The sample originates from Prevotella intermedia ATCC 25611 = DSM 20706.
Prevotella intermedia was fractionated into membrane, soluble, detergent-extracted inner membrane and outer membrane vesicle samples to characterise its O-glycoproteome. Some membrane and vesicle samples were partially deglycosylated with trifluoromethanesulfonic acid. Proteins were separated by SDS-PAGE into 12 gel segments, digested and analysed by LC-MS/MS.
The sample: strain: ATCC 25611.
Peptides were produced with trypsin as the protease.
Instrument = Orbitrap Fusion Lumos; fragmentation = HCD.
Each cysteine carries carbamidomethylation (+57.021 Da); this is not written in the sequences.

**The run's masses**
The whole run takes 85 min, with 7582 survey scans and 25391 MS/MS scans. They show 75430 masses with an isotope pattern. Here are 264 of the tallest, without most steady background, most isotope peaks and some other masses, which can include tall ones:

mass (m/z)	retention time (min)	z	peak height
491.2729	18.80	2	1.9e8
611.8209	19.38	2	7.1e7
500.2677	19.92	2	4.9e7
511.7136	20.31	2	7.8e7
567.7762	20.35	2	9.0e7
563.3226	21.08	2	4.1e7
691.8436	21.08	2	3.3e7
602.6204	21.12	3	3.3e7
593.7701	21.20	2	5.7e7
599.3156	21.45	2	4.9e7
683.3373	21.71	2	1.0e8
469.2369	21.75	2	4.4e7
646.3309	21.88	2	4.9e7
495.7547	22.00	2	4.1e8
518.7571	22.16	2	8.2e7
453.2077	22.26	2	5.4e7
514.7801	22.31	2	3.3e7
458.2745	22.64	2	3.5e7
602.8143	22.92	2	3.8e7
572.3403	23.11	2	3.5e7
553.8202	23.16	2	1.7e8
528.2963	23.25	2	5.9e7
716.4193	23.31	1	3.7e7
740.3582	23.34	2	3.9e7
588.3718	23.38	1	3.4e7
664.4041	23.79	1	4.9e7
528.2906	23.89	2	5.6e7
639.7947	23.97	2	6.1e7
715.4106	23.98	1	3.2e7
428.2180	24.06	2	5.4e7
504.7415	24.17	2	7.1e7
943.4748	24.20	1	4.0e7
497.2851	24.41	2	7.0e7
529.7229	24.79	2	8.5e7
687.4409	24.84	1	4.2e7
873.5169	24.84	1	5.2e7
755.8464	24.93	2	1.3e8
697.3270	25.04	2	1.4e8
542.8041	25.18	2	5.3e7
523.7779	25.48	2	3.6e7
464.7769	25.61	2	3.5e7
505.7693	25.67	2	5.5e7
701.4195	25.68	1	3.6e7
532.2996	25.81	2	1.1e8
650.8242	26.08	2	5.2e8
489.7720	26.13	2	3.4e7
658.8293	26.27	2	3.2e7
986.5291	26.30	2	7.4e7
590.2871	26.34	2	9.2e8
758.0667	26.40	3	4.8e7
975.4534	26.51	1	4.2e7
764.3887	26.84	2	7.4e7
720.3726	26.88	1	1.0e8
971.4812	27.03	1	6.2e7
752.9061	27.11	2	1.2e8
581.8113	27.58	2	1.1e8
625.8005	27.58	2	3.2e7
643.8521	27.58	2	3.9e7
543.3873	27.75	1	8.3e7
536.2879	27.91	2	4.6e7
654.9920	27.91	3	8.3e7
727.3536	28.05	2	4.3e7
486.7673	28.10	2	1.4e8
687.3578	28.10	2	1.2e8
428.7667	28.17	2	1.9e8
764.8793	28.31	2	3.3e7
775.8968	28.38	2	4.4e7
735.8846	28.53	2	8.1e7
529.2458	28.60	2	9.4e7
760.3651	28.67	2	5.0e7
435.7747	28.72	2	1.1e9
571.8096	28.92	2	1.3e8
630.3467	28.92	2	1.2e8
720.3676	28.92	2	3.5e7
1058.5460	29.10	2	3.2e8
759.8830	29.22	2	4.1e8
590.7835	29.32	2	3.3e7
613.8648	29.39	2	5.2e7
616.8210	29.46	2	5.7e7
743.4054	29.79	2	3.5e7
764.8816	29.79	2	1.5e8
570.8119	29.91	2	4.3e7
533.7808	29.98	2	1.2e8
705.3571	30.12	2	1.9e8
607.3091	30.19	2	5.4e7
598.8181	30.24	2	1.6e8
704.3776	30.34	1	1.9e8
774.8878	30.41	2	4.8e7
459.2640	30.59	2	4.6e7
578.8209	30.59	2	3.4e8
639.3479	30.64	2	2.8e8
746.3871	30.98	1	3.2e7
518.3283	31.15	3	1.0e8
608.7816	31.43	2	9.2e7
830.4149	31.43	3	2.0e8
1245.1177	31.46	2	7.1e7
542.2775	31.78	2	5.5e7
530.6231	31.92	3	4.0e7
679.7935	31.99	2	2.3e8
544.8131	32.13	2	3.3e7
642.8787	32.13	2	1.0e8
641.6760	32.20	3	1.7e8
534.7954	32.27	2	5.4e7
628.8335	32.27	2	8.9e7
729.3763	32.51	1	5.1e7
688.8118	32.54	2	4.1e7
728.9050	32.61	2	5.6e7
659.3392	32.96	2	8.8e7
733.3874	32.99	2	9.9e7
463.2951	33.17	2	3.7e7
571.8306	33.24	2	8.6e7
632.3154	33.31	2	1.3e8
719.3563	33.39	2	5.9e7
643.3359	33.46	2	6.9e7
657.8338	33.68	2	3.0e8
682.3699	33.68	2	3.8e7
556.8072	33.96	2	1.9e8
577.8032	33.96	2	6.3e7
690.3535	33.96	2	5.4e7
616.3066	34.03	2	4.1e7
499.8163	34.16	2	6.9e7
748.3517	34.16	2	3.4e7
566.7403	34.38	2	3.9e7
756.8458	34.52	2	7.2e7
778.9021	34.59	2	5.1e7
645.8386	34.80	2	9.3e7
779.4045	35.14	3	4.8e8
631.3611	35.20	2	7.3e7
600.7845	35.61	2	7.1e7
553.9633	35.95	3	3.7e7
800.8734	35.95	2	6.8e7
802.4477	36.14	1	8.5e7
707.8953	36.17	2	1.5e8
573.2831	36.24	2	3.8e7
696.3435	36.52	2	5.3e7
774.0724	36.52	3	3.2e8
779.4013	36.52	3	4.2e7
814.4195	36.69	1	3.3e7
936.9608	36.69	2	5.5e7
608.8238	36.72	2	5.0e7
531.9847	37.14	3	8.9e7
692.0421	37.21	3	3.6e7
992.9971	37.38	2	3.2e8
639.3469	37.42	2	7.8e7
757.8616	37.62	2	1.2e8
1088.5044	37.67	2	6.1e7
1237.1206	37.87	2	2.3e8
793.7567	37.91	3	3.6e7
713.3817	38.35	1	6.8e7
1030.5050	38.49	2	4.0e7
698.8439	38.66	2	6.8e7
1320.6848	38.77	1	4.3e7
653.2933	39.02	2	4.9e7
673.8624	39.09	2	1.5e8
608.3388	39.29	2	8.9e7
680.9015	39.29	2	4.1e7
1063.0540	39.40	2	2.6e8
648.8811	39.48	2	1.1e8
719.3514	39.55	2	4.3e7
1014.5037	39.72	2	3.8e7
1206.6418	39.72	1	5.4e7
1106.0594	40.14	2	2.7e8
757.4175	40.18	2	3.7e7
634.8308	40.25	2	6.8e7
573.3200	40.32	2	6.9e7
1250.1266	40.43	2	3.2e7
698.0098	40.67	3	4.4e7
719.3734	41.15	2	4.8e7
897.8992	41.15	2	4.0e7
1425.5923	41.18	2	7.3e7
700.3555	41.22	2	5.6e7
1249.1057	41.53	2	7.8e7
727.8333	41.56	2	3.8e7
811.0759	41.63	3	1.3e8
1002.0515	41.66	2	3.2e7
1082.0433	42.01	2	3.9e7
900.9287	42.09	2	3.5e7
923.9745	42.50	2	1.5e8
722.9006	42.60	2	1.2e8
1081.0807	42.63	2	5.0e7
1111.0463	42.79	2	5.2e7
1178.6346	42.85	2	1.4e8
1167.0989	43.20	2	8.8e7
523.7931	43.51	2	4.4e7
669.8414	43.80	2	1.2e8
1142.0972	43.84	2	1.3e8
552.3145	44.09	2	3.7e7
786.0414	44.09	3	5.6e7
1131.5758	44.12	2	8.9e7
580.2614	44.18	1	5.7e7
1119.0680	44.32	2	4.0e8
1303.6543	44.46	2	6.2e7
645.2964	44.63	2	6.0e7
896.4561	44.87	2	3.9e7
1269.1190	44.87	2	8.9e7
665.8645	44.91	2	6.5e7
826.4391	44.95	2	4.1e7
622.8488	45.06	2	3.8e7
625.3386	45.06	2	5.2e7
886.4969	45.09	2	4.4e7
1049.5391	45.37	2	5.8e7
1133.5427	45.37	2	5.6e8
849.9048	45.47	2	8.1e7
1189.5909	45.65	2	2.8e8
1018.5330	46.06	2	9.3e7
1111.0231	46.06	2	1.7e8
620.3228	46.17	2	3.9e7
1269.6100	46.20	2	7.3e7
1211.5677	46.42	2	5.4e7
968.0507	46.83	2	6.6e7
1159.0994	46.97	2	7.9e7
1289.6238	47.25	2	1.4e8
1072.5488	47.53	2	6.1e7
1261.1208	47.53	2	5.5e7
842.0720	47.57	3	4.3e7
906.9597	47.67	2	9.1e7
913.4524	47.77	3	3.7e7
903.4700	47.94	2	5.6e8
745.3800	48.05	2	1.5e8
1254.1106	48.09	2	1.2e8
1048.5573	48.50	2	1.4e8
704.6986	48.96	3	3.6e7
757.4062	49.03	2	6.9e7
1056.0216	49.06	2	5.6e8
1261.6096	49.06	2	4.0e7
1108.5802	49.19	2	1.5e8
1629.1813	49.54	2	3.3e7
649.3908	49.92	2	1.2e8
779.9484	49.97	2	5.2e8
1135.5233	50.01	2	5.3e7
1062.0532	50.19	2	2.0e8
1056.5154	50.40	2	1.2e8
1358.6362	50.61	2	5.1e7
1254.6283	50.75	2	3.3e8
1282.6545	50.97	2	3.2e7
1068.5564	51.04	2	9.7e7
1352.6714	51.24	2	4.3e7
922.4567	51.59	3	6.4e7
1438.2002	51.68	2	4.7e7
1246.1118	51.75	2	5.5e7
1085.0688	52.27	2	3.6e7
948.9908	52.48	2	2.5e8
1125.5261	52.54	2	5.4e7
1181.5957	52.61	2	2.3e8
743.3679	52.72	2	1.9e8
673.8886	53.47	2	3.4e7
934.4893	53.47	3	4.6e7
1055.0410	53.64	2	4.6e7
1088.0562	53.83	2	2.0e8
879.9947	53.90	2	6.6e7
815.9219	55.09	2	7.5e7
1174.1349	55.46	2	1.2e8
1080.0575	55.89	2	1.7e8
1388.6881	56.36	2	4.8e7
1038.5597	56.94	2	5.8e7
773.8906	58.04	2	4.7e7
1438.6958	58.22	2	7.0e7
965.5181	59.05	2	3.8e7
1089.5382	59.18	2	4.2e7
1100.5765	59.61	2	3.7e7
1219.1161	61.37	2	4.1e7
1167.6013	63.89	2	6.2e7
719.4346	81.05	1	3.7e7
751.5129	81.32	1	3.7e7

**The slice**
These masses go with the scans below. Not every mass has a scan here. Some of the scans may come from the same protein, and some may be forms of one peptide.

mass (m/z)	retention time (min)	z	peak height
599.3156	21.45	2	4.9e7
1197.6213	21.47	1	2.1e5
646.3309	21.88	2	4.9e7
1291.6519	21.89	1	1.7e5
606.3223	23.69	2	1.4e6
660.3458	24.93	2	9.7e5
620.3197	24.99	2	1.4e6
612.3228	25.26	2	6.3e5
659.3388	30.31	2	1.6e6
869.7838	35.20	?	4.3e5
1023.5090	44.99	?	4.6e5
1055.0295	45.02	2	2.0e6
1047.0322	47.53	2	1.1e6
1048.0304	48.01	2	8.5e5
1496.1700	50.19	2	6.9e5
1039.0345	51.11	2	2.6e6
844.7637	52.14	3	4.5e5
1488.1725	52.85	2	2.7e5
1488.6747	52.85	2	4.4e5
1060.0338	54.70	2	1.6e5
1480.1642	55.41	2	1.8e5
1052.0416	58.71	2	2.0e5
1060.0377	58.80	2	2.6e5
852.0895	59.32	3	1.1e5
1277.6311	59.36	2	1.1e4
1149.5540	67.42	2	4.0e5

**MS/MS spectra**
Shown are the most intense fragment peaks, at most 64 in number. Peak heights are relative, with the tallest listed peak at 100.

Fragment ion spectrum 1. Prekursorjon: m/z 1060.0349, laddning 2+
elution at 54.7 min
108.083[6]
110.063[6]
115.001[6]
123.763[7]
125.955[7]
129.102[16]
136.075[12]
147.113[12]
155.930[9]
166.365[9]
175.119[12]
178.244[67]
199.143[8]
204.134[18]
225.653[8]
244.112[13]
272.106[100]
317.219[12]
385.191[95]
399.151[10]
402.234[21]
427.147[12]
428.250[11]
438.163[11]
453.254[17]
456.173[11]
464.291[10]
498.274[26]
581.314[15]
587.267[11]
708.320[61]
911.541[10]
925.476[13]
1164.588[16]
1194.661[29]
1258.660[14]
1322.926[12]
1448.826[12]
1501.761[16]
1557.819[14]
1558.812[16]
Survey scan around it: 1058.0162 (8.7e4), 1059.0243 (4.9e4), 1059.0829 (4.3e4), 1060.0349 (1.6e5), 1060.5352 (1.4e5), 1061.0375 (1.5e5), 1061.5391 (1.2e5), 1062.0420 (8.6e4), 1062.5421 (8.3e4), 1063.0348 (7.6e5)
Rank 1: [Delta:H(2)C(2)]-MNLITFDPVHM[Oxidation]GYIQLGK
Conf.: fairly confident
Annotated peaks:
y1-H2O	129.102
immonium Y	136.075
y1	147.113
y2	204.134
a2	244.112
b2	272.106
y3	317.219
b3	385.191
y4-NH3	428.250
b4	498.274
y10^2+	581.314
y8	925.476
y11-CH4SO	1194.661
y11	1258.660

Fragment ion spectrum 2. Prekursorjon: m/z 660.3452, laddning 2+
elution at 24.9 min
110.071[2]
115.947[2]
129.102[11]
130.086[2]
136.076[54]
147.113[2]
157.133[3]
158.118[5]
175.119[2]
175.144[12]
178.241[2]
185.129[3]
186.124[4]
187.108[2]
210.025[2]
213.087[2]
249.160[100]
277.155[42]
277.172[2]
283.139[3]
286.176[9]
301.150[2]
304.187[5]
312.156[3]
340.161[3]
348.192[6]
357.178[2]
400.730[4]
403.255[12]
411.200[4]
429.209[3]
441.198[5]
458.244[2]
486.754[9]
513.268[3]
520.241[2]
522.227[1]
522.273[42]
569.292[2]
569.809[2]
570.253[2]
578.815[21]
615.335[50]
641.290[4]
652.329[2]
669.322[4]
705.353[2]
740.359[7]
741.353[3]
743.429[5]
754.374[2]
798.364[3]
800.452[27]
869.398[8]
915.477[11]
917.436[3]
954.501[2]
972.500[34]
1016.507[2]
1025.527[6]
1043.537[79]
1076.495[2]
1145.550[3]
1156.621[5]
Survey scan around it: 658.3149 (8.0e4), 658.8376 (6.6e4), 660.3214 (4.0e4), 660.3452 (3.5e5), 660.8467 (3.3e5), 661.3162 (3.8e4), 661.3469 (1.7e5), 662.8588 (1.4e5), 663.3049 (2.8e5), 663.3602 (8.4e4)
Rank 1: no reliable match

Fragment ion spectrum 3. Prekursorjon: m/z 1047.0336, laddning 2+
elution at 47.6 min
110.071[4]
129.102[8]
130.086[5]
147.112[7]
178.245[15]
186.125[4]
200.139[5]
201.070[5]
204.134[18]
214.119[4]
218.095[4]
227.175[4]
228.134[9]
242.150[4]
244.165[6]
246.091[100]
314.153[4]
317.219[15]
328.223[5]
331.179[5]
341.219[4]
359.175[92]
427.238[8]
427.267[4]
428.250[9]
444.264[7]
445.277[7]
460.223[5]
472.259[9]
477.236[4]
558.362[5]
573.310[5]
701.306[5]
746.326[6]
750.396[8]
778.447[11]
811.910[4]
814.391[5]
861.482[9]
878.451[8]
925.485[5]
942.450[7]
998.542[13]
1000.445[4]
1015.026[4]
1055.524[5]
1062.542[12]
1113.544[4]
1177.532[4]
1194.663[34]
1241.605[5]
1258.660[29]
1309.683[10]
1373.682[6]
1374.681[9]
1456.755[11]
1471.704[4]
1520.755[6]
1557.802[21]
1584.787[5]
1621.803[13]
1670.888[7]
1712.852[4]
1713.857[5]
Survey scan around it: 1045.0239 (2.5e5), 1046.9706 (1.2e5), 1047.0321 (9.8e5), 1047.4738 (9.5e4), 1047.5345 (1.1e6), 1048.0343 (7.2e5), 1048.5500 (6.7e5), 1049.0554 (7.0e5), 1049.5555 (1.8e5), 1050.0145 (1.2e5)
Against scan 1, the neutral mass is about 26.00 Da lighter. Recurring here: that scan's y1, y2, y3, y8 and y11. Moved by the same mass: that scan's b4 to 472.259.
Rank 1: MNLITFDPVHM[Oxidation]GYIQLGK
Conf.: confident
Annotated peaks:
immonium H	110.071
y1-H2O	129.102
y1-NH3	130.086
y1	147.112
y2-H2O	186.125
internal NL-CO	200.139
y2	204.134
a2	218.095
internal LI	227.175
internal NL	228.134
internal IQ	242.150
b2	246.091
y3	317.219
internal LIT	328.223
a3	331.179
internal NLI	341.219
b3	359.175
y4-H2O	427.267
y4-NH3	428.250
a4	444.264
y4	445.277
b4	472.259
internal ITFD	477.236
y5	558.362
b5	573.310
internal PVHM[Oxidation]GY	701.306
y7	778.447
y8-CH4SO	861.482
y8	925.485
y9-CH4SO	998.542
p-CH4SO^2+	1015.026
y9	1062.542
y11-CH4SO	1194.663
y11	1258.660
y12-CH4SO	1309.683
y12	1373.682
y12 13C	1374.681
y13-CH4SO	1456.755
b13-CH4SO	1471.704
y13	1520.755
y14-CH4SO	1557.802
b14-CH4SO	1584.787
y14	1621.803
y15-CH4SO	1670.888
b15-CH4SO	1712.852
b15-CH4SO 13C	1713.857

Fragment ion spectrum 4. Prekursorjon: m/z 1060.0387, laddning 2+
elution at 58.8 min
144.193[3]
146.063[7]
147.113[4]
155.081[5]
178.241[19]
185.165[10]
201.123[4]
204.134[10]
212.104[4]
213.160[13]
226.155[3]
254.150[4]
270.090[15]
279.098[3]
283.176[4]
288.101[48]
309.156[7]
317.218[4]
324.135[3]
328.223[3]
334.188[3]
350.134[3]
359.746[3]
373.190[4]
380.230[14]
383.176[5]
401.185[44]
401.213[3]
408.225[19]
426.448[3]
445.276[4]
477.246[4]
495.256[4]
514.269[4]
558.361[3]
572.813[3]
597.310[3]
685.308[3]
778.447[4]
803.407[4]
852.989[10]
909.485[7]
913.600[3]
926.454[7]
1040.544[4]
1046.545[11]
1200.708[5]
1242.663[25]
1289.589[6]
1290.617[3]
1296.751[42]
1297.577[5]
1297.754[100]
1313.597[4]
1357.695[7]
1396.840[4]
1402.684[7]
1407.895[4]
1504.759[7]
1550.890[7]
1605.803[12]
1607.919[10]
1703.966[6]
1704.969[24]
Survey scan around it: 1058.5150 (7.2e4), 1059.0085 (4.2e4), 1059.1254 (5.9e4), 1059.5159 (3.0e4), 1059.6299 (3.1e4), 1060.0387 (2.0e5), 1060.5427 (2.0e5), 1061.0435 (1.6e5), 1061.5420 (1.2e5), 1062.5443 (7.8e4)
Relative to scan 3, the neutral mass is about 26.01 Da heavier. Recurring here: scan 3's y1, y2, y3, y4, y5 and y7.
Rank 1: [Acetyl]-MNLITFDPVHMGYIQLGK
Conf.: fairly confident
Annotated peaks:
a1	146.063
y1	147.113
y2	204.134
b2-H2O	270.090
b2	288.101
y3	317.218
internal LIT	328.223
internal PVH	334.188
a3	373.190
b3-H2O	383.176
b3	401.185
y4	445.276
b4	514.269
y5	558.361
b5-H2O	597.310
internal PVHMGY	685.308
y7	778.447
y14^2+	803.407
y8	909.485
y9	1046.545
y11	1242.663
y12	1357.695
y13	1504.759
y14	1605.803

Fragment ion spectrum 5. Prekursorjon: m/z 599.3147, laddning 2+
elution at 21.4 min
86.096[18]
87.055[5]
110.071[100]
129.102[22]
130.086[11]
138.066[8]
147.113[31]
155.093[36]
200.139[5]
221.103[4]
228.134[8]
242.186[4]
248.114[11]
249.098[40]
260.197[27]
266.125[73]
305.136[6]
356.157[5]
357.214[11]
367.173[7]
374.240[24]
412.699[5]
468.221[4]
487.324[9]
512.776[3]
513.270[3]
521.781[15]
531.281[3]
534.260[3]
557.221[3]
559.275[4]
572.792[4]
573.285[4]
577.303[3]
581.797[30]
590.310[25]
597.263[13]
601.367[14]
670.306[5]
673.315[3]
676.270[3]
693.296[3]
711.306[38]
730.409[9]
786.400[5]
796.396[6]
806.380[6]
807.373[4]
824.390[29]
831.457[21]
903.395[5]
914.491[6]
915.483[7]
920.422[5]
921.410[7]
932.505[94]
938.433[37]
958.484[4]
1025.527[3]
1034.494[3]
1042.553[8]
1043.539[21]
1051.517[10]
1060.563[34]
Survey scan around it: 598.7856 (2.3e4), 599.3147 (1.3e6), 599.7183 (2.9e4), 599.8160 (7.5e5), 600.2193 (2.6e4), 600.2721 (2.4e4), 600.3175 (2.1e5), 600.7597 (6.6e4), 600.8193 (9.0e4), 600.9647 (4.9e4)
Rank 1: HQTTENLNLK
Conf.: confident
Annotated peaks:
immonium L/I	86.096
immonium N	87.055
immonium H	110.071
y1-H2O	129.102
y1-NH3	130.086
y1	147.113
internal NL-CO	200.139
internal NL	228.134
y2-H2O	242.186
b2-H2O	248.114
b2-NH3	249.098
y2	260.197
b2	266.125
b6^2+	356.157
y3-NH3	357.214
b3	367.173
y3	374.240
b7^2+	412.699
b4	468.221
y4	487.324
y9-H2O^2+	521.781
p-H2O^2+	590.310
b5	597.263
y5	601.367
b6-H2O	693.296
b6	711.306
y6	730.409
a7	796.396
b7-H2O	806.380
b7	824.390
y7	831.457
y8-H2O	914.491
y8-NH3	915.483
b8-H2O	920.422
b8-NH3	921.410
y8	932.505
b8	938.433
b9-NH3	1034.494
y9-H2O	1042.553
y9-NH3	1043.539
b9	1051.517
y9	1060.563

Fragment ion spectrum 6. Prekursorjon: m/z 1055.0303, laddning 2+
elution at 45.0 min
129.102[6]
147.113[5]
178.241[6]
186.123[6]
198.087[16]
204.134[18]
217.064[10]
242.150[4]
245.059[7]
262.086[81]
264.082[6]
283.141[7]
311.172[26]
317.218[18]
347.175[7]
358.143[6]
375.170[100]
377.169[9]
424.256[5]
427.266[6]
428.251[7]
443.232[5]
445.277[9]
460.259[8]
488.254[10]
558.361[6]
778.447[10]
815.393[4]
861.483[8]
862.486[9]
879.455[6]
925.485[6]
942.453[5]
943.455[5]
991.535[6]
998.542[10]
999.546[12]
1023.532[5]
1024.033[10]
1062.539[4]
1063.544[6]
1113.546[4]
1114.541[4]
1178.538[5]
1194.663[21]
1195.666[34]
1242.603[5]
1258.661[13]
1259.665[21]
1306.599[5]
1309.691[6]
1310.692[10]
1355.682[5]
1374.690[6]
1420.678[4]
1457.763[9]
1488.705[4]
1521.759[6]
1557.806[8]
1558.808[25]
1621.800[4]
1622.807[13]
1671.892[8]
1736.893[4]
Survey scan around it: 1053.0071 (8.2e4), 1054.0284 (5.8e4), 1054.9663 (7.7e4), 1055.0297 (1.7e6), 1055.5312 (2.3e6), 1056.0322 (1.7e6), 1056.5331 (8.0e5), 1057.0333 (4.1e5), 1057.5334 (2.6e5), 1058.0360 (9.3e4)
Relative to scan 3, the neutral mass is about 15.99 Da heavier. The peaks in common include that scan's y3, y4, y5, y7, y8, y9, y11 and y14. Moved by the same mass: scan 3's b2 to 262.086, b3 to 375.170, b4 to 488.254.
Rank 1: M[Oxidation]NLITFDPVHM[Oxidation]GYIQLGK
Conf.: confident
Annotated peaks:
y1-H2O	129.102
y1	147.113
y2-H2O	186.123
b2-CH4SO	198.087
y2	204.134
internal IQ	242.150
b2-NH3	245.059
b2	262.086
b3-CH4SO	311.172
y3	317.218
a3	347.175
b3-NH3	358.143
b3	375.170
b4-CH4SO	424.256
y4-H2O	427.266
y4-NH3	428.251
y4	445.277
a4	460.259
b4	488.254
y5	558.361
y7	778.447
y8-CH4SO	861.483
y8	925.485
y9-CH4SO	998.542
y9-CH4SO 13C	999.546
y9	1062.539
y11-CH4SO	1194.663
y11	1258.661
y12-CH4SO	1309.691
y12-H2O	1355.682
y14-CH4SO	1557.806
y14	1621.800

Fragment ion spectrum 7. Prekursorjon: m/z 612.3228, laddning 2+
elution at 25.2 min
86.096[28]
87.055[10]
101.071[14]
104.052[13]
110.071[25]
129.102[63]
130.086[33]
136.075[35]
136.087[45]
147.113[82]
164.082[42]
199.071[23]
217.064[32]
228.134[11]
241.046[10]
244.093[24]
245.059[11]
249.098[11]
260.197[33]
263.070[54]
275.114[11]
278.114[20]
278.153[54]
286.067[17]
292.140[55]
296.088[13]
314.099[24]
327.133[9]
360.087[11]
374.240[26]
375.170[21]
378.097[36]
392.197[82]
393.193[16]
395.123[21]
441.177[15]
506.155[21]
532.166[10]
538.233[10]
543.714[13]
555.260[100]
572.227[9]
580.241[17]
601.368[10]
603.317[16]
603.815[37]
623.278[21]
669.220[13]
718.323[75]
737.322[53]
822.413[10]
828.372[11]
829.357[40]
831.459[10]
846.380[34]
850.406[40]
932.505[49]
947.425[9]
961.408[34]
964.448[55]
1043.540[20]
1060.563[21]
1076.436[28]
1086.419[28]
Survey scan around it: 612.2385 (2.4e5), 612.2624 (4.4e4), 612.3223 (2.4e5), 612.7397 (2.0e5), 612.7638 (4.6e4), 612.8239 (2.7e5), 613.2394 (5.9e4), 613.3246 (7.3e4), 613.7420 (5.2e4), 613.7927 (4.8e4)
Compared with scan 5, the neutral mass is about 26.02 Da heavier. The peaks in common include scan 5's y1, y2, y3, y5, y7, y8 and y9. Shifted by that mass: that scan's b2 to 292.140, b5 to 623.278, b6 to 737.322, b7 to 850.406, b8 to 964.448.
Rank 1: [Delta:H(2)C(2)]-HQTTENLNLK
Conf.: fairly confident
Annotated peaks:
immonium L/I	86.096
immonium N	87.055
immonium Q	101.071
immonium H	110.071
y1-H2O	129.102
y1-NH3	130.086
a1	136.087
y1	147.113
b1	164.082
internal NL	228.134
internal EN	244.093
y2	260.197
b2-NH3	275.114
b2	292.140
y3	374.240
y5	601.368
p-H2O^2+	603.317
p-NH3^2+	603.815
b5	623.278
b6	737.322
a7	822.413
y7	831.459
b7	850.406
y8	932.505
b8-NH3	947.425
b8	964.448
y9-NH3	1043.540
y9	1060.563

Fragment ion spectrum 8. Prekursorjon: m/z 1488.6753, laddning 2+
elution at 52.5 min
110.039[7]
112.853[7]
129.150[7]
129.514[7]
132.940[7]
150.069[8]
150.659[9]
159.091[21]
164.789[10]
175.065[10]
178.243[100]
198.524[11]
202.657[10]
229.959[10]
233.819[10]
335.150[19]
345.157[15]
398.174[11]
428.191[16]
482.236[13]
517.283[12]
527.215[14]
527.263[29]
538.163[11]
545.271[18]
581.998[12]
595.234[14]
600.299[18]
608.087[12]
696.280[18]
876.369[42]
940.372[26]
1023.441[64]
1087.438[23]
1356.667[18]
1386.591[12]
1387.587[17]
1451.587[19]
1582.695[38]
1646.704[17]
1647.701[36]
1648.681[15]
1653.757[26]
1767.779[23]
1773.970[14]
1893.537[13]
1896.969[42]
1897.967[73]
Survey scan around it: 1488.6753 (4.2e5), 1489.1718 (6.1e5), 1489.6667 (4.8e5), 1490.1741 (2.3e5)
Rank 1: TGWTVVASENVNAPVFTDFPM[Oxidation]TMECR picked at isotope +1
Conf.: fairly confident
Annotated peaks:
immonium W	159.091
y2	335.150
b3	345.157
b4-H2O	428.191
b5-H2O	527.263
b5	545.271
y4	595.234
y5	696.280
y7-CH4SO	876.369
y7	940.372
y8-CH4SO	1023.441
y8	1087.438
y11-CH4SO	1386.591
y11-CH4SO 13C	1387.587
y13-CH4SO	1582.695
y13	1646.704
y13 13C	1647.701
y15-CH4SO	1767.779

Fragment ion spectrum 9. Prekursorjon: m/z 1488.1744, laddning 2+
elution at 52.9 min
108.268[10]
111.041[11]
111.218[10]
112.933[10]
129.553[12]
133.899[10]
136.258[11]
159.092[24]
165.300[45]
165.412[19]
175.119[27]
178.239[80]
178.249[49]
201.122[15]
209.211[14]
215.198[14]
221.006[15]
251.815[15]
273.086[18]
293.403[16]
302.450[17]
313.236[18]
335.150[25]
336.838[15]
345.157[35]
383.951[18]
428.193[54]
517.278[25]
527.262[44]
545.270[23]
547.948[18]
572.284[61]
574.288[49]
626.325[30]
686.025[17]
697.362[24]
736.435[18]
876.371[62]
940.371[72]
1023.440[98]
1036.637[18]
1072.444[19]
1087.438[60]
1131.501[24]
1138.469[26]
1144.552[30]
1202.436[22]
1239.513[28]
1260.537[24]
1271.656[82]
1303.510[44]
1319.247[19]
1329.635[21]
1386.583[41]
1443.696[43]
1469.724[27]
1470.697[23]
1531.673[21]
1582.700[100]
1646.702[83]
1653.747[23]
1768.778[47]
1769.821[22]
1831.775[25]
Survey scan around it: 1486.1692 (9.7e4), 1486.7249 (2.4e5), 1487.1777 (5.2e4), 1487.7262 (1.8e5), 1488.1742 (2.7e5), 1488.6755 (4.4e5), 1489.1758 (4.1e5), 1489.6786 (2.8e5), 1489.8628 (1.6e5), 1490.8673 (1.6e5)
Rank 1: TGWTVVASENVNAPVFTDFPMTM[Oxidation]ECR
Conf.: tentative
Other contenders: TGWTVVASENVNAPVFTDFPM[Oxidation]TMECR [tentative]
The site of the modification is ambiguous.
Annotated peaks for the first candidate:
immonium W	159.092
y1	175.119
y2	335.150
b3	345.157
b4-H2O	428.193
a5	517.278
b5-H2O	527.262
b5	545.270
b6-H2O	626.325
b7-H2O	697.362
y7-CH4SO	876.371
y7	940.371
y8-CH4SO	1023.440
y8	1087.438
y9-CH4SO	1138.469
b11	1144.552
y10-CH4SO	1239.513
y10	1303.510
b13	1329.635
y11-CH4SO	1386.583
y13-CH4SO	1582.700
y13	1646.702
y14-CH4SO	1653.747
y15	1831.775

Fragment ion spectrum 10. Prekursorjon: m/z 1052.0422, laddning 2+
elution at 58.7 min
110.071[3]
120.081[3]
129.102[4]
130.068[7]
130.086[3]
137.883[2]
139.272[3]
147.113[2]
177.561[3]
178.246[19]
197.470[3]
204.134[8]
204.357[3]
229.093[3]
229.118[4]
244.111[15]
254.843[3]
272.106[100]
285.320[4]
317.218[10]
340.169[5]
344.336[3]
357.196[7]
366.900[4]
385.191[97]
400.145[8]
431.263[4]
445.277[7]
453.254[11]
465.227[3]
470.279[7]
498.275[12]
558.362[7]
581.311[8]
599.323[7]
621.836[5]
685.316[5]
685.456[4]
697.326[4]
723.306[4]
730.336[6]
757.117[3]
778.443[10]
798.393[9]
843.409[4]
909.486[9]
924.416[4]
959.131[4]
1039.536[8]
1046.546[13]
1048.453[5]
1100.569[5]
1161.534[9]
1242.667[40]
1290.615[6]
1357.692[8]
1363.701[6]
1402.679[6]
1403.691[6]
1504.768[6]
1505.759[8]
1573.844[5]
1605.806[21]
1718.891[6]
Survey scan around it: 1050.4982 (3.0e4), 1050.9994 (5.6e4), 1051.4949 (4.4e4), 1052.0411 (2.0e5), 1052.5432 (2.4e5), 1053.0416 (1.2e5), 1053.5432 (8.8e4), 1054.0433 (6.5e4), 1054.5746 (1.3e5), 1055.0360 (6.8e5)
Against scan 1, this peptide measures about 15.99 Da lighter. The peaks in common include scan 1's b2, b3, b4, y1, y2 and y3. Moved by the same mass: scan 1's y8 to 909.486, y11 to 1242.667.
Rank 1: [Delta:H(2)C(2)]-MNLITFDPVHMGYIQLGK
Conf.: fairly confident
Annotated peaks:
immonium H	110.071
immonium F	120.081
y1-H2O	129.102
a1	130.068
y1-NH3	130.086
y1	147.113
y2	204.134
a2	244.111
b2	272.106
y3	317.218
a3	357.196
b3	385.191
y4	445.277
internal PVHM	465.227
a4	470.279
b4	498.275
y5	558.362
b5-H2O	581.311
b5	599.323
y11^2+	621.836
internal PVHMGY	685.316
y7	778.443
b7-H2O	843.409
y8	909.486
b9-H2O	1039.536
y9	1046.546
y11	1242.667
y12	1357.692
y13	1504.768
y13 13C	1505.759
y14	1605.806
y15	1718.891

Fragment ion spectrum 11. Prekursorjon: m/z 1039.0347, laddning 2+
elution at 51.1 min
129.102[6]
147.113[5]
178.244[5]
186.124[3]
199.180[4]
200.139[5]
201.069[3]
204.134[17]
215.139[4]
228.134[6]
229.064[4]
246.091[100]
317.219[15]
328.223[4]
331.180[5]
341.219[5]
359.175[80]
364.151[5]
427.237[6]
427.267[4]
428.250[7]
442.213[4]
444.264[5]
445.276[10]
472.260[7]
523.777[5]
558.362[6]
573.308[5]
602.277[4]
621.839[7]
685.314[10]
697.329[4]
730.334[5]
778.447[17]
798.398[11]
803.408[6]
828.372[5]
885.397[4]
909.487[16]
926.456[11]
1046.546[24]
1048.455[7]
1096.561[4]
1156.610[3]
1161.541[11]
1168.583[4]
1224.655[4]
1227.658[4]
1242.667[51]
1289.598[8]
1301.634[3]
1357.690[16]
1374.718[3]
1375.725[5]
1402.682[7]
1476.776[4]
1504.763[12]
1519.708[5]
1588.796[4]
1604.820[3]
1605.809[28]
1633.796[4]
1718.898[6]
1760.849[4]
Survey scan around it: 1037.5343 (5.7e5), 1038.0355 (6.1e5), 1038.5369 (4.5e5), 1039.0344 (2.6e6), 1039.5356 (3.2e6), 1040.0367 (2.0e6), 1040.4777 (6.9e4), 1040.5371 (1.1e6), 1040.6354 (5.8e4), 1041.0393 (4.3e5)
Compared with scan 3, this peptide measures about 16.00 Da lighter. Recurring here: scan 3's b4, b5, y1, y2, y3, y4, y5 and y7. Moved by the same mass: that scan's y8 to 909.487, y9 to 1046.546, y11 to 1242.667, y12 to 1357.690, y13 to 1504.763.
Rank 1: MNLITFDPVHMGYIQLGK
Conf.: confident
Annotated peaks:
y1-H2O	129.102
y1	147.113
y2-H2O	186.124
internal NL-CO	200.139
y2	204.134
internal IT	215.139
internal NL	228.134
b2-NH3	229.064
b2	246.091
y3	317.219
internal LIT	328.223
a3	331.180
internal NLI	341.219
b3	359.175
internal TFD	364.151
y4-H2O	427.267
y4-NH3	428.250
a4	444.264
y4	445.276
b4	472.260
y9^2+	523.777
y5	558.362
b5	573.308
y11^2+	621.839
internal PVHMGY	685.314
y7	778.447
y14^2+	803.408
y8	909.487
y9	1046.546
b10	1168.583
y11	1242.667
y12	1357.690
y13	1504.763
b13	1519.708
y14-NH3	1588.796
y14	1605.809
y15	1718.898
b15	1760.849

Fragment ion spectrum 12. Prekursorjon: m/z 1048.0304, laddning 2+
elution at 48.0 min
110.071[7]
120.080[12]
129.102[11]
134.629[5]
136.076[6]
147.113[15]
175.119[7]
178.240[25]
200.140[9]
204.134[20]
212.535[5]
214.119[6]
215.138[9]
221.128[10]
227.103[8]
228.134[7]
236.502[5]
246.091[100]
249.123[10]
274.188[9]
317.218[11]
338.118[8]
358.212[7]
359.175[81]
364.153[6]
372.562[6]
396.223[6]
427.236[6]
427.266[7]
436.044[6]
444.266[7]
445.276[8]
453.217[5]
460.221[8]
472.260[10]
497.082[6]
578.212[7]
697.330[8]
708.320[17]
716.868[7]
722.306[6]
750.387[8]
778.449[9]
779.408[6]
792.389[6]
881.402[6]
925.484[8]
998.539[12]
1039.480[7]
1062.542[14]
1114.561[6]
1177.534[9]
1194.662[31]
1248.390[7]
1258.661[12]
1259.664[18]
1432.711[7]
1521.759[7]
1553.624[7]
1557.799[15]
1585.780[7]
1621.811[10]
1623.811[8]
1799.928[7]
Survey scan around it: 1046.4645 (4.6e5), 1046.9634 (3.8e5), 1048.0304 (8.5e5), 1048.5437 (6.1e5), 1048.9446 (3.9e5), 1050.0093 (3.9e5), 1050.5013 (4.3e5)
Rank 1: MNLITFDPVHM[Oxidation]GYIQLGK picked at isotope +2
Conf.: confident
Annotated peaks:
immonium H	110.071
immonium F	120.080
y1-H2O	129.102
immonium Y	136.076
y1	147.113
internal NL-CO	200.140
y2	204.134
internal IT	215.138
internal TF-CO	221.128
internal NL	228.134
b2	246.091
internal TF	249.123
y3	317.218
b3	359.175
internal TFD	364.153
y4-H2O	427.266
a4	444.266
y4	445.276
b4	472.260
y7	778.449
y8	925.484
y9-CH4SO	998.539
y9	1062.542
y11-CH4SO	1194.662
y11	1258.661
y11 13C	1259.664
y14-CH4SO	1557.799
y14	1621.811

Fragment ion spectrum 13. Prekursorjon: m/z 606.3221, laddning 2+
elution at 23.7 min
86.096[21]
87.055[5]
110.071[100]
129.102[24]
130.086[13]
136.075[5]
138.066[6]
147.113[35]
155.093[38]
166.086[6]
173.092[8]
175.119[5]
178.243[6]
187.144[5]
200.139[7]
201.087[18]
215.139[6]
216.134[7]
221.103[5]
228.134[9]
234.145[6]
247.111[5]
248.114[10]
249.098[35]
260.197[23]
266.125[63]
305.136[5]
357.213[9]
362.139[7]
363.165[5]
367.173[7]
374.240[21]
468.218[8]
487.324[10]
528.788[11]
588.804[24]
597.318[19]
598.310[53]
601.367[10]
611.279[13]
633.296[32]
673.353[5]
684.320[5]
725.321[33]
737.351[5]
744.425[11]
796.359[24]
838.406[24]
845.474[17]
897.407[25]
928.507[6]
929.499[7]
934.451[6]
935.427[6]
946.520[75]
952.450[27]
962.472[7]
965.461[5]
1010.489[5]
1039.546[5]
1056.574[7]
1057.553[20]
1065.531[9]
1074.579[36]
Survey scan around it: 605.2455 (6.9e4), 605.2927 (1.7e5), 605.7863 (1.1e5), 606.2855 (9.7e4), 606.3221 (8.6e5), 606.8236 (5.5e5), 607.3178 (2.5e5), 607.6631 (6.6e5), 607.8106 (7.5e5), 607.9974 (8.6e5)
Compared with scan 5, this peptide measures about 14.01 Da heavier. Recurring here: that scan's b2, b3, b4, y1, y2, y3, y4 and y5. Moved by the same mass, divided by the ion's charge: that scan's b5 to 611.279, b6 to 725.321, b6^2+ to 363.165, b7 to 838.406, b8 to 952.450.
Rank 1: HQTTE[Methyl]NLNLK
Conf.: fairly confident
Annotated peaks:
immonium L/I	86.096
immonium N	87.055
immonium H	110.071
y1-H2O	129.102
y1-NH3	130.086
y1	147.113
internal NL-CO	200.139
internal NL	228.134
b2-H2O	248.114
b2-NH3	249.098
y2	260.197
b2	266.125
y3-NH3	357.213
b6^2+	363.165
b3	367.173
y3	374.240
b4	468.218
y4	487.324
y9-H2O^2+	528.788
p-H2O^2+	597.318
y5	601.367
b5	611.279
b6	725.321
y6	744.425
b7	838.406
y7	845.474
y8-H2O	928.507
y8-NH3	929.499
b8-NH3	935.427
y8	946.520
b8	952.450
y9-H2O	1056.574
y9-NH3	1057.553
b9	1065.531
y9	1074.579

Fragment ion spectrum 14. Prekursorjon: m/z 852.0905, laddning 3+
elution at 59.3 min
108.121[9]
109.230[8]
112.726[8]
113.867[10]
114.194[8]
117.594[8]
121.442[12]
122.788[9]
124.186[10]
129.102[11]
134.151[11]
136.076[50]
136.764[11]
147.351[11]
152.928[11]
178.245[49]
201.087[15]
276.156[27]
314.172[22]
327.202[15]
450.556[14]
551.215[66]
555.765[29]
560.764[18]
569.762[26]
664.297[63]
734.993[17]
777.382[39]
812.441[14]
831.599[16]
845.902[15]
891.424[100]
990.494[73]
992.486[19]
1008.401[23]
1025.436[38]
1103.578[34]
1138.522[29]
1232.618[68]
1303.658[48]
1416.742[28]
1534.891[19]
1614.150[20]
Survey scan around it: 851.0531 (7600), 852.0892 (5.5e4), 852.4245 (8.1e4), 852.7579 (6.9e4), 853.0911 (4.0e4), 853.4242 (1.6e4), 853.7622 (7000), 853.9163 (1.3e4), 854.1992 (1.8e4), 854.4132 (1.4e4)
Rank 1: QKESATGCYIIAEIVNILCDEK
Conf.: confident
Annotated peaks:
y1-H2O	129.102
immonium Y	136.076
internal AE	201.087
y2	276.156
internal IAE	314.172
internal IVN	327.202
y4	551.215
b10-H2O^2+	560.764
b10^2+	569.762
y5	664.297
y6	777.382
y7	891.424
y8	990.494
b9-NH3	1008.401
b9	1025.436
y9	1103.578
b10	1138.522
y10	1232.618
y11	1303.658
y12	1416.742

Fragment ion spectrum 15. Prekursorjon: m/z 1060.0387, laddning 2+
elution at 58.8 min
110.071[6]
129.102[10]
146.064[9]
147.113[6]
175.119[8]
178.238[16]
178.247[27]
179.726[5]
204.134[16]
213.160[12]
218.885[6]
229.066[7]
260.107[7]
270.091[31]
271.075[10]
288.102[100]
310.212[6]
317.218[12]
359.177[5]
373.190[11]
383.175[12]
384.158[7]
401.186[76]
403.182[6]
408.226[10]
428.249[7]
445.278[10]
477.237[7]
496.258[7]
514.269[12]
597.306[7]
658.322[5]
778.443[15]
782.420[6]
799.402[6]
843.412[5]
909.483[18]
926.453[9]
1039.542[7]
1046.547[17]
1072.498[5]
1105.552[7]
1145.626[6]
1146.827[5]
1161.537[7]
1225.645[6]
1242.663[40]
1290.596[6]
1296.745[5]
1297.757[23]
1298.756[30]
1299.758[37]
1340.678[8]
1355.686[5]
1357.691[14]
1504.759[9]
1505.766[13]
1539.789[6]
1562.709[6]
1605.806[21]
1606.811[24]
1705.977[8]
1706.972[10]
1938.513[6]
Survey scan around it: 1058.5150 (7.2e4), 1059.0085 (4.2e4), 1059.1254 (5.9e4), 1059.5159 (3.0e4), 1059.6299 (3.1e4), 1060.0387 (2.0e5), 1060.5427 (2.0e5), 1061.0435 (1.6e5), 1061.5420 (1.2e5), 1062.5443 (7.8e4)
Same precursor as scan 4 and at about the same time. The peaks in common include scan 4's y4, y7, y8, y9, y11, y12, y13 and y14.
Rank 1: [Acetyl]-MNLITFDPVHMGYIQLGK
Conf.: leaning
Annotated peaks:
immonium H	110.071
y1-H2O	129.102
a1	146.064
y1	147.113
y2	204.134
a2	260.107
b2-H2O	270.091
b2-NH3	271.075
b2	288.102
y3	317.218
a3	373.190
b3-H2O	383.175
b3-NH3	384.158
b3	401.186
y4-NH3	428.249
y4	445.278
internal ITFD	477.237
b4-H2O	496.258
b4	514.269
b5-H2O	597.306
y7	778.443
y8	909.483
y9	1046.547
y11-NH3	1225.645
y11	1242.663
y12	1357.691
y13	1504.759
y13 13C	1505.766
y14	1605.806
y14 13C	1606.811

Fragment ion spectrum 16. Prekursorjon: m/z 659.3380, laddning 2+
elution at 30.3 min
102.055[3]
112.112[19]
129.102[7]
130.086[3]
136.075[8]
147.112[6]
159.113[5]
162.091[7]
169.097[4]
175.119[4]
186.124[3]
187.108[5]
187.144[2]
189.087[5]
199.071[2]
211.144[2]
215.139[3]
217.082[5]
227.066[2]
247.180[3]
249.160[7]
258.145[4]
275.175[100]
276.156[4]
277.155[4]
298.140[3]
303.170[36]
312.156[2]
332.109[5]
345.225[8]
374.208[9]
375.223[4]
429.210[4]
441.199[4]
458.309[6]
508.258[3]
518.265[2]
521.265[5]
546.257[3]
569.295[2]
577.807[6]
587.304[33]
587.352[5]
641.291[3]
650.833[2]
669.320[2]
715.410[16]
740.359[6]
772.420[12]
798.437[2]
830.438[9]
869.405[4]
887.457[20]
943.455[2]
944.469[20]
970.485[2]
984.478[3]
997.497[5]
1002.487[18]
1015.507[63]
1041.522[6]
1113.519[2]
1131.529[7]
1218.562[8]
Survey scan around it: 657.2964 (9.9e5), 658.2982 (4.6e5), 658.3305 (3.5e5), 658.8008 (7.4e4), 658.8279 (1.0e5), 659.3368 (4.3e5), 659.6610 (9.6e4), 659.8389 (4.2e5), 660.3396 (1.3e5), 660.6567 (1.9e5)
Rank 1: [Delta:H(2)C(2)]-YLAGDGKPDVEK
Conf.: doubtful
Annotated peaks:
immonium E	102.055
y1-H2O	129.102
y1-NH3	130.086
immonium Y	136.075
y1	147.112
a1	162.091
internal GK	186.124
y2-H2O	258.145
a2	275.175
y2	276.156
b2	303.170
internal PDV	312.156
b3	374.208
y3	375.223
internal PDVE	441.199
y10^2+	508.258
a5	518.265
b5	546.257
y5-H2O	569.295
y5	587.304
y7	772.420
b9	943.455
y9	944.469
y10-H2O	997.497
y10	1015.507

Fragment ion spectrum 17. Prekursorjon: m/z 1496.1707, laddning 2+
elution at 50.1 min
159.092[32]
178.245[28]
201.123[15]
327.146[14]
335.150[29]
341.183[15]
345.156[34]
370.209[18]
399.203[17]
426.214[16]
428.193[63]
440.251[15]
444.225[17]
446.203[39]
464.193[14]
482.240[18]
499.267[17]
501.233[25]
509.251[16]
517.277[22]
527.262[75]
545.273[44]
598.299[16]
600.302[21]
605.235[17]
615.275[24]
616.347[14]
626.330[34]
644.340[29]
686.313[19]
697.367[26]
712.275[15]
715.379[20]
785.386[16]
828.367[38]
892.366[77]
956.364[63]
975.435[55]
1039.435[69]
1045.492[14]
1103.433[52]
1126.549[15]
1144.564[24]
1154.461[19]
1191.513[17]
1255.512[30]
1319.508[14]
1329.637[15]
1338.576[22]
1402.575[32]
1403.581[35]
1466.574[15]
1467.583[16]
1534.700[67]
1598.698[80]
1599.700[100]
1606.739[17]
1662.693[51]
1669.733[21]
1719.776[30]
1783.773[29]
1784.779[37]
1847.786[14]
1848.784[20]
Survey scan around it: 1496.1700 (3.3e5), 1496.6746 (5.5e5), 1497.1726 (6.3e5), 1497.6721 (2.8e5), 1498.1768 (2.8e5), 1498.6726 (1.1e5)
Rank 1: TGWTVVASENVNAPVFTDFPM[Oxidation]TM[Oxidation]ECR
Conf.: confident
Annotated peaks:
immonium W	159.092
b3-H2O	327.146
y2	335.150
b3	345.156
b4-H2O	428.193
internal GWTV	444.225
b4	446.203
y3	464.193
a5	517.277
b5-H2O	527.262
b5	545.273
a6	616.347
b6-H2O	626.330
b6	644.340
b7-H2O	697.367
y5	712.275
b7	715.379
y7-CH4SO	892.366
y7	956.364
y8-CH4SO	1039.435
b10	1045.492
y8	1103.433
b11-H2O	1126.549
b11	1144.564
y9-CH4SO	1154.461
y10-CH4SO	1255.512
y10	1319.508
b13	1329.637
y11-CH4SO	1402.575
y11-CH4SO 13C	1403.581
y11	1466.574
y11 13C	1467.583
y13-CH4SO	1598.698
y13-CH4SO 13C	1599.700
y13	1662.693
y14-CH4SO	1669.733
y15-CH4SO	1783.773
y15-CH4SO 13C	1784.779
y15	1847.786
y15 13C	1848.784

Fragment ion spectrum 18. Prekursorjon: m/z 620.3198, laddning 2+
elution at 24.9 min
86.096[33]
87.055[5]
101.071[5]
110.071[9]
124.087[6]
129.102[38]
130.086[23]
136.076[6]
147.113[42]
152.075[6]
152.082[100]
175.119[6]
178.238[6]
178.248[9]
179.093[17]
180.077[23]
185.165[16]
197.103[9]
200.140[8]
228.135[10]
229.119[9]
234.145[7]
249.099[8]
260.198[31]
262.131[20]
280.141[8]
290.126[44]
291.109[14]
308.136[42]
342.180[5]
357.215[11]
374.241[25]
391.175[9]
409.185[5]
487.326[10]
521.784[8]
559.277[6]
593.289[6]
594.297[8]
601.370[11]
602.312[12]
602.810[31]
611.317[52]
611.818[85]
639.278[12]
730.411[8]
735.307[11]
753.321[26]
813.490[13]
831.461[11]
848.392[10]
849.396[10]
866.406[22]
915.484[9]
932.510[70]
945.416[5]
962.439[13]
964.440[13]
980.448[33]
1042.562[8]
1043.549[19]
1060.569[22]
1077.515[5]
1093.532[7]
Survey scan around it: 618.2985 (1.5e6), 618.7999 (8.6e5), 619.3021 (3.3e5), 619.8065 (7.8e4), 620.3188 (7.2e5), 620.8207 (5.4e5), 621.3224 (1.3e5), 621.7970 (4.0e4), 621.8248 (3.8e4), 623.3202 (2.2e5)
Against scan 5, the neutral mass is about 42.01 Da heavier. Shared peaks include scan 5's y2, y3, y4, y5, y6, y7, y8 and y9. Shifted by that mass: that scan's b2 to 308.136, b3 to 409.185, b5 to 639.278, b6 to 753.321, b7 to 866.406.
Rank 1: [Acetyl]-HQTTENLNLK
Conf.: fairly confident
Annotated peaks:
immonium L/I	86.096
immonium N	87.055
immonium Q	101.071
immonium H	110.071
y1-H2O	129.102
y1-NH3	130.086
y1	147.113
a1	152.082
b1	180.077
internal NL-CO	200.140
internal NL	228.135
y2	260.198
a2	280.141
b2-H2O	290.126
b2-NH3	291.109
b2	308.136
internal NLN	342.180
y3-NH3	357.215
y3	374.241
b3-H2O	391.175
b3	409.185
y4	487.326
y9-H2O^2+	521.784
y5	601.370
p-H2O^2+	611.317
b5	639.278
y6	730.411
b6-H2O	735.307
b6	753.321
y7	831.461
b7-H2O	848.392
b7-H2O 13C	849.396
b7	866.406
y8-NH3	915.484
y8	932.510
b8-H2O	962.439
b8	980.448
y9-H2O	1042.562
y9-NH3	1043.549
y9	1060.569
b9	1093.532

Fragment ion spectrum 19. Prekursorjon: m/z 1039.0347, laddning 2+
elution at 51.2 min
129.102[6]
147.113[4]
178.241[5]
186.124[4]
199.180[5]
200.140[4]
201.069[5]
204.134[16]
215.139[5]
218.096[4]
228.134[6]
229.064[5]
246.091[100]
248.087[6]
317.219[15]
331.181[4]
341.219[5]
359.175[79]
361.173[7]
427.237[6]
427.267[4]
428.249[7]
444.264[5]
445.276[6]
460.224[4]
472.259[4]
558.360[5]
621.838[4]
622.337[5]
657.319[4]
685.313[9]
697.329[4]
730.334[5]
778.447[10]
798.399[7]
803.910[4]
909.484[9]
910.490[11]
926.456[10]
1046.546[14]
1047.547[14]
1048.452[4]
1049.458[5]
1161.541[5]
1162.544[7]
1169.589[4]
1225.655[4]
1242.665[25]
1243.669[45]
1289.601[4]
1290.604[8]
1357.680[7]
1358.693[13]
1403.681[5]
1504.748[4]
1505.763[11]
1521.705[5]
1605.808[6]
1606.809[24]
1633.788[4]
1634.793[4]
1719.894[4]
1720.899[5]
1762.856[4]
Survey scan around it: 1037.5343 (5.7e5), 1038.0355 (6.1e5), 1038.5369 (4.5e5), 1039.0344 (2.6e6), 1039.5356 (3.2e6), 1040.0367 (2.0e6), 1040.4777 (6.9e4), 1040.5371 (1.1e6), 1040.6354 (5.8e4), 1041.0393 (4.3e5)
Same precursor as scan 11 and at about the same time. Recurring here: scan 11's y7, y8, y9, y11, y11^2+, y12, y13 and y14.
Rank 1: MNLITFDPVHMGYIQLGK
Conf.: confident
Annotated peaks:
y1-H2O	129.102
y1	147.113
y2-H2O	186.124
internal NL-CO	200.140
y2	204.134
internal IT	215.139
a2	218.096
internal NL	228.134
b2-NH3	229.064
b2	246.091
y3	317.219
a3	331.181
internal NLI	341.219
b3	359.175
y4-H2O	427.267
y4-NH3	428.249
a4	444.264
y4	445.276
b4	472.259
y5	558.360
y11^2+	621.838
y11^2+ 13C	622.337
internal PVHMGY	685.313
y7	778.447
y8	909.484
y9	1046.546
y9 13C	1047.547
y11	1242.665
y12	1357.680
y13	1504.748
y14	1605.808

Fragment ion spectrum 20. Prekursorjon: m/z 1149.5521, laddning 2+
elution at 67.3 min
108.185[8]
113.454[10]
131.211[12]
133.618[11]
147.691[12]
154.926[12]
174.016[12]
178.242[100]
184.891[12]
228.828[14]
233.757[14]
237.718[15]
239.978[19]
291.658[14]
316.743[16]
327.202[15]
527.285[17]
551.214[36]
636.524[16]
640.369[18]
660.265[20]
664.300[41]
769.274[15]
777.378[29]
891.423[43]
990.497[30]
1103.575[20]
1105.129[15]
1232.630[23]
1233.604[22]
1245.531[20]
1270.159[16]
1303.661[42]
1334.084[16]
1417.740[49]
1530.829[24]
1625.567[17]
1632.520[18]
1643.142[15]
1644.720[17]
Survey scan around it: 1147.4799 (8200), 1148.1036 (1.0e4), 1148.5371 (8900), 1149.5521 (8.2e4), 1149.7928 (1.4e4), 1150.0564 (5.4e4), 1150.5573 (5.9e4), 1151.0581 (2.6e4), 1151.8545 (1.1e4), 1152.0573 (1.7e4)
Against scan 14, the neutral mass is about 256.16 Da lighter. Shared peaks include scan 14's y4, y5, y6, y7, y8, y9, y10 and y11. Moved by the same mass: that scan's b9 to 769.274 (b7 here).
Rank 1: ESATGCYIIAEIVNILCDEK
Conf.: fairly confident
Annotated peaks:
internal IVN	327.202
y4	551.214
y5	664.300
b7	769.274
y6	777.378
y7	891.423
y8	990.497
y9	1103.575
y10	1232.630
y11	1303.661

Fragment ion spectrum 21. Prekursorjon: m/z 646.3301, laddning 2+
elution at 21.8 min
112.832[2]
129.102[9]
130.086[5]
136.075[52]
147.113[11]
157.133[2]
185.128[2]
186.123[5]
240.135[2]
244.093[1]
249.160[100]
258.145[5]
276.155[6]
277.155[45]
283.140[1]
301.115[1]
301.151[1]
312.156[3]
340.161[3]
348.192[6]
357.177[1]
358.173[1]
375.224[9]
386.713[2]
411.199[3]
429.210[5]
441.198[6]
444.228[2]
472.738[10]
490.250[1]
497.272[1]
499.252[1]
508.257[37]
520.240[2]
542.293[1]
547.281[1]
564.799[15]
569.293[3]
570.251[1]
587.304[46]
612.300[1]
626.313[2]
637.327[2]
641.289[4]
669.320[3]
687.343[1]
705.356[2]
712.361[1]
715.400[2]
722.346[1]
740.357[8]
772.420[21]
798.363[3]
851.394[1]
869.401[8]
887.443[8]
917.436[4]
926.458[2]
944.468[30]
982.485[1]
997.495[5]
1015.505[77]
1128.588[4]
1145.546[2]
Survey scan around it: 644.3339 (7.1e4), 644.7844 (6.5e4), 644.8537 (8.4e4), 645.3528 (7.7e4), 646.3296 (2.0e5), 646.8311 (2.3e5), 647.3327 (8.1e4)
Rank 1: YLAGDGKPDVEK
Conf.: confident
Annotated peaks:
y1-H2O	129.102
y1-NH3	130.086
immonium Y	136.075
y1	147.113
internal LA-CO	157.133
internal LA	185.128
internal GK	186.123
internal AGD	244.093
a2	249.160
y2-H2O	258.145
y2	276.155
b2	277.155
internal AGDG	301.115
internal DGK	301.151
internal PDV	312.156
b3	348.192
internal LAGD	357.177
internal GDGK	358.173
y3	375.224
y7^2+	386.713
internal PDVE	441.198
y8^2+	444.228
y9^2+	472.738
y4	490.250
y10-H2O^2+	499.252
y10^2+	508.257
b5	520.240
y11^2+	564.799
y5-H2O	569.293
y5	587.304
p-H2O^2+	637.327
b7-H2O	687.343
b7	705.356
y6	715.400
y7	772.420
y8	887.443
b9	917.436
y9-H2O	926.458
y9	944.468
y10-H2O	997.495
y10	1015.505
y11	1128.588
b11	1145.546

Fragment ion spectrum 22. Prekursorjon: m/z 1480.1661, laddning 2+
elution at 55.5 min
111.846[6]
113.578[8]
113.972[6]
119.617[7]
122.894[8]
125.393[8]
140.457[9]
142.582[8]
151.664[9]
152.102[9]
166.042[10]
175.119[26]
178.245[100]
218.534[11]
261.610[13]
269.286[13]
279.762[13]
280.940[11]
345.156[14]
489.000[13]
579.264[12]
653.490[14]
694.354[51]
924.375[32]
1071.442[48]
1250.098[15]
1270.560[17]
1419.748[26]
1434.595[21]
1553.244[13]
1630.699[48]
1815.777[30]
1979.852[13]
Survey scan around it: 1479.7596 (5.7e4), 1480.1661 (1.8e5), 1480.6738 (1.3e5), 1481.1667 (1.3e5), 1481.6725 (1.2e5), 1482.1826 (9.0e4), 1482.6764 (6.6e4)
Against scan 17, this peptide measures about 32.01 Da lighter. Recurring here: that scan's b3. Shifted by that mass: that scan's y7 to 924.375, y8 to 1071.442, y11 to 1434.595, y13 to 1630.699, y15 to 1815.777.
Rank 1: TGWTVVASENVNAPVFTDFPMTMECR
Conf.: fairly confident
Annotated peaks:
y1	175.119
b3	345.156
y7	924.375
y8	1071.442
y11	1434.595
y13	1630.699
y15	1815.777

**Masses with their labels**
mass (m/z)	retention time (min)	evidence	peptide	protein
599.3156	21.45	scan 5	HQTTENLNLK	Flavin oxidoreductase (A0AAJ3V9Z3)
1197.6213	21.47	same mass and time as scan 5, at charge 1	HQTTENLNLK	Flavin oxidoreductase (A0AAJ3V9Z3)
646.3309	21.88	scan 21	YLAGDGKPDVEK	Flavin oxidoreductase (A0AAJ3V9Z3)
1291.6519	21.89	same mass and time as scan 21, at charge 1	YLAGDGKPDVEK	Flavin oxidoreductase (A0AAJ3V9Z3)
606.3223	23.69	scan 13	HQTTE[Methyl]NLNLK	Flavin oxidoreductase (A0AAJ3V9Z3)
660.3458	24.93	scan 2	unassigned	-
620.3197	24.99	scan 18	[Acetyl]-HQTTENLNLK	Flavin oxidoreductase (A0AAJ3V9Z3)
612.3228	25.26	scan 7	[Delta:H(2)C(2)]-HQTTENLNLK	Flavin oxidoreductase (A0AAJ3V9Z3)
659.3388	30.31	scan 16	[Delta:H(2)C(2)]-YLAGDGKPDVEK (only a guess)	Flavin oxidoreductase (A0AAJ3V9Z3), if the peptide is right
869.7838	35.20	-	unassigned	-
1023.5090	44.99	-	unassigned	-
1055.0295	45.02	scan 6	M[Oxidation]NLITFDPVHM[Oxidation]GYIQLGK	Flavin oxidoreductase (A0AAJ3V9Z3)
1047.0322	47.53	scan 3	MNLITFDPVHM[Oxidation]GYIQLGK	Flavin oxidoreductase (A0AAJ3V9Z3)
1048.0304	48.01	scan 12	MNLITFDPVHM[Oxidation]GYIQLGK picked at isotope +2	Flavin oxidoreductase (A0AAJ3V9Z3)
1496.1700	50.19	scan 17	TGWTVVASENVNAPVFTDFPM[Oxidation]TM[Oxidation]ECR	Flavin oxidoreductase (A0AAJ3V9Z3)
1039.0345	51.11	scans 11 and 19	MNLITFDPVHMGYIQLGK	Flavin oxidoreductase (A0AAJ3V9Z3)
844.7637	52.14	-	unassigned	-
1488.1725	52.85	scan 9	TGWTVVASENVNAPVFTDFPMTM[Oxidation]ECR (site uncertain)	Flavin oxidoreductase (A0AAJ3V9Z3)
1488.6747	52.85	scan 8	TGWTVVASENVNAPVFTDFPM[Oxidation]TMECR picked at isotope +1	Flavin oxidoreductase (A0AAJ3V9Z3)
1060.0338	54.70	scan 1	[Delta:H(2)C(2)]-MNLITFDPVHM[Oxidation]GYIQLGK	Flavin oxidoreductase (A0AAJ3V9Z3)
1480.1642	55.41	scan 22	TGWTVVASENVNAPVFTDFPMTMECR	Flavin oxidoreductase (A0AAJ3V9Z3)
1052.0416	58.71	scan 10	[Delta:H(2)C(2)]-MNLITFDPVHMGYIQLGK	Flavin oxidoreductase (A0AAJ3V9Z3)
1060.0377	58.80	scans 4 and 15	[Acetyl]-MNLITFDPVHMGYIQLGK	Flavin oxidoreductase (A0AAJ3V9Z3)
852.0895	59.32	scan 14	QKESATGCYIIAEIVNILCDEK	Flavin oxidoreductase (A0AAJ3V9Z3)
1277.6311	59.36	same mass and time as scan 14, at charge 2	QKESATGCYIIAEIVNILCDEK	Flavin oxidoreductase (A0AAJ3V9Z3)
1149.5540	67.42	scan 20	ESATGCYIIAEIVNILCDEK	Flavin oxidoreductase (A0AAJ3V9Z3)

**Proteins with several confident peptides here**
- Scans 1, 3, 4, 5, 6, 7, 8, 9, 10, 11, 12, 13, 14, 17, 18, 19, 20, 21 and 22: 6 peptides of Flavin oxidoreductase (CTI16_04840, A0AAJ3V9Z3). These scans cover residues 50-59, 93-118 and 123-174 of its 187 residues. Scans 15 and 16 may belong here too.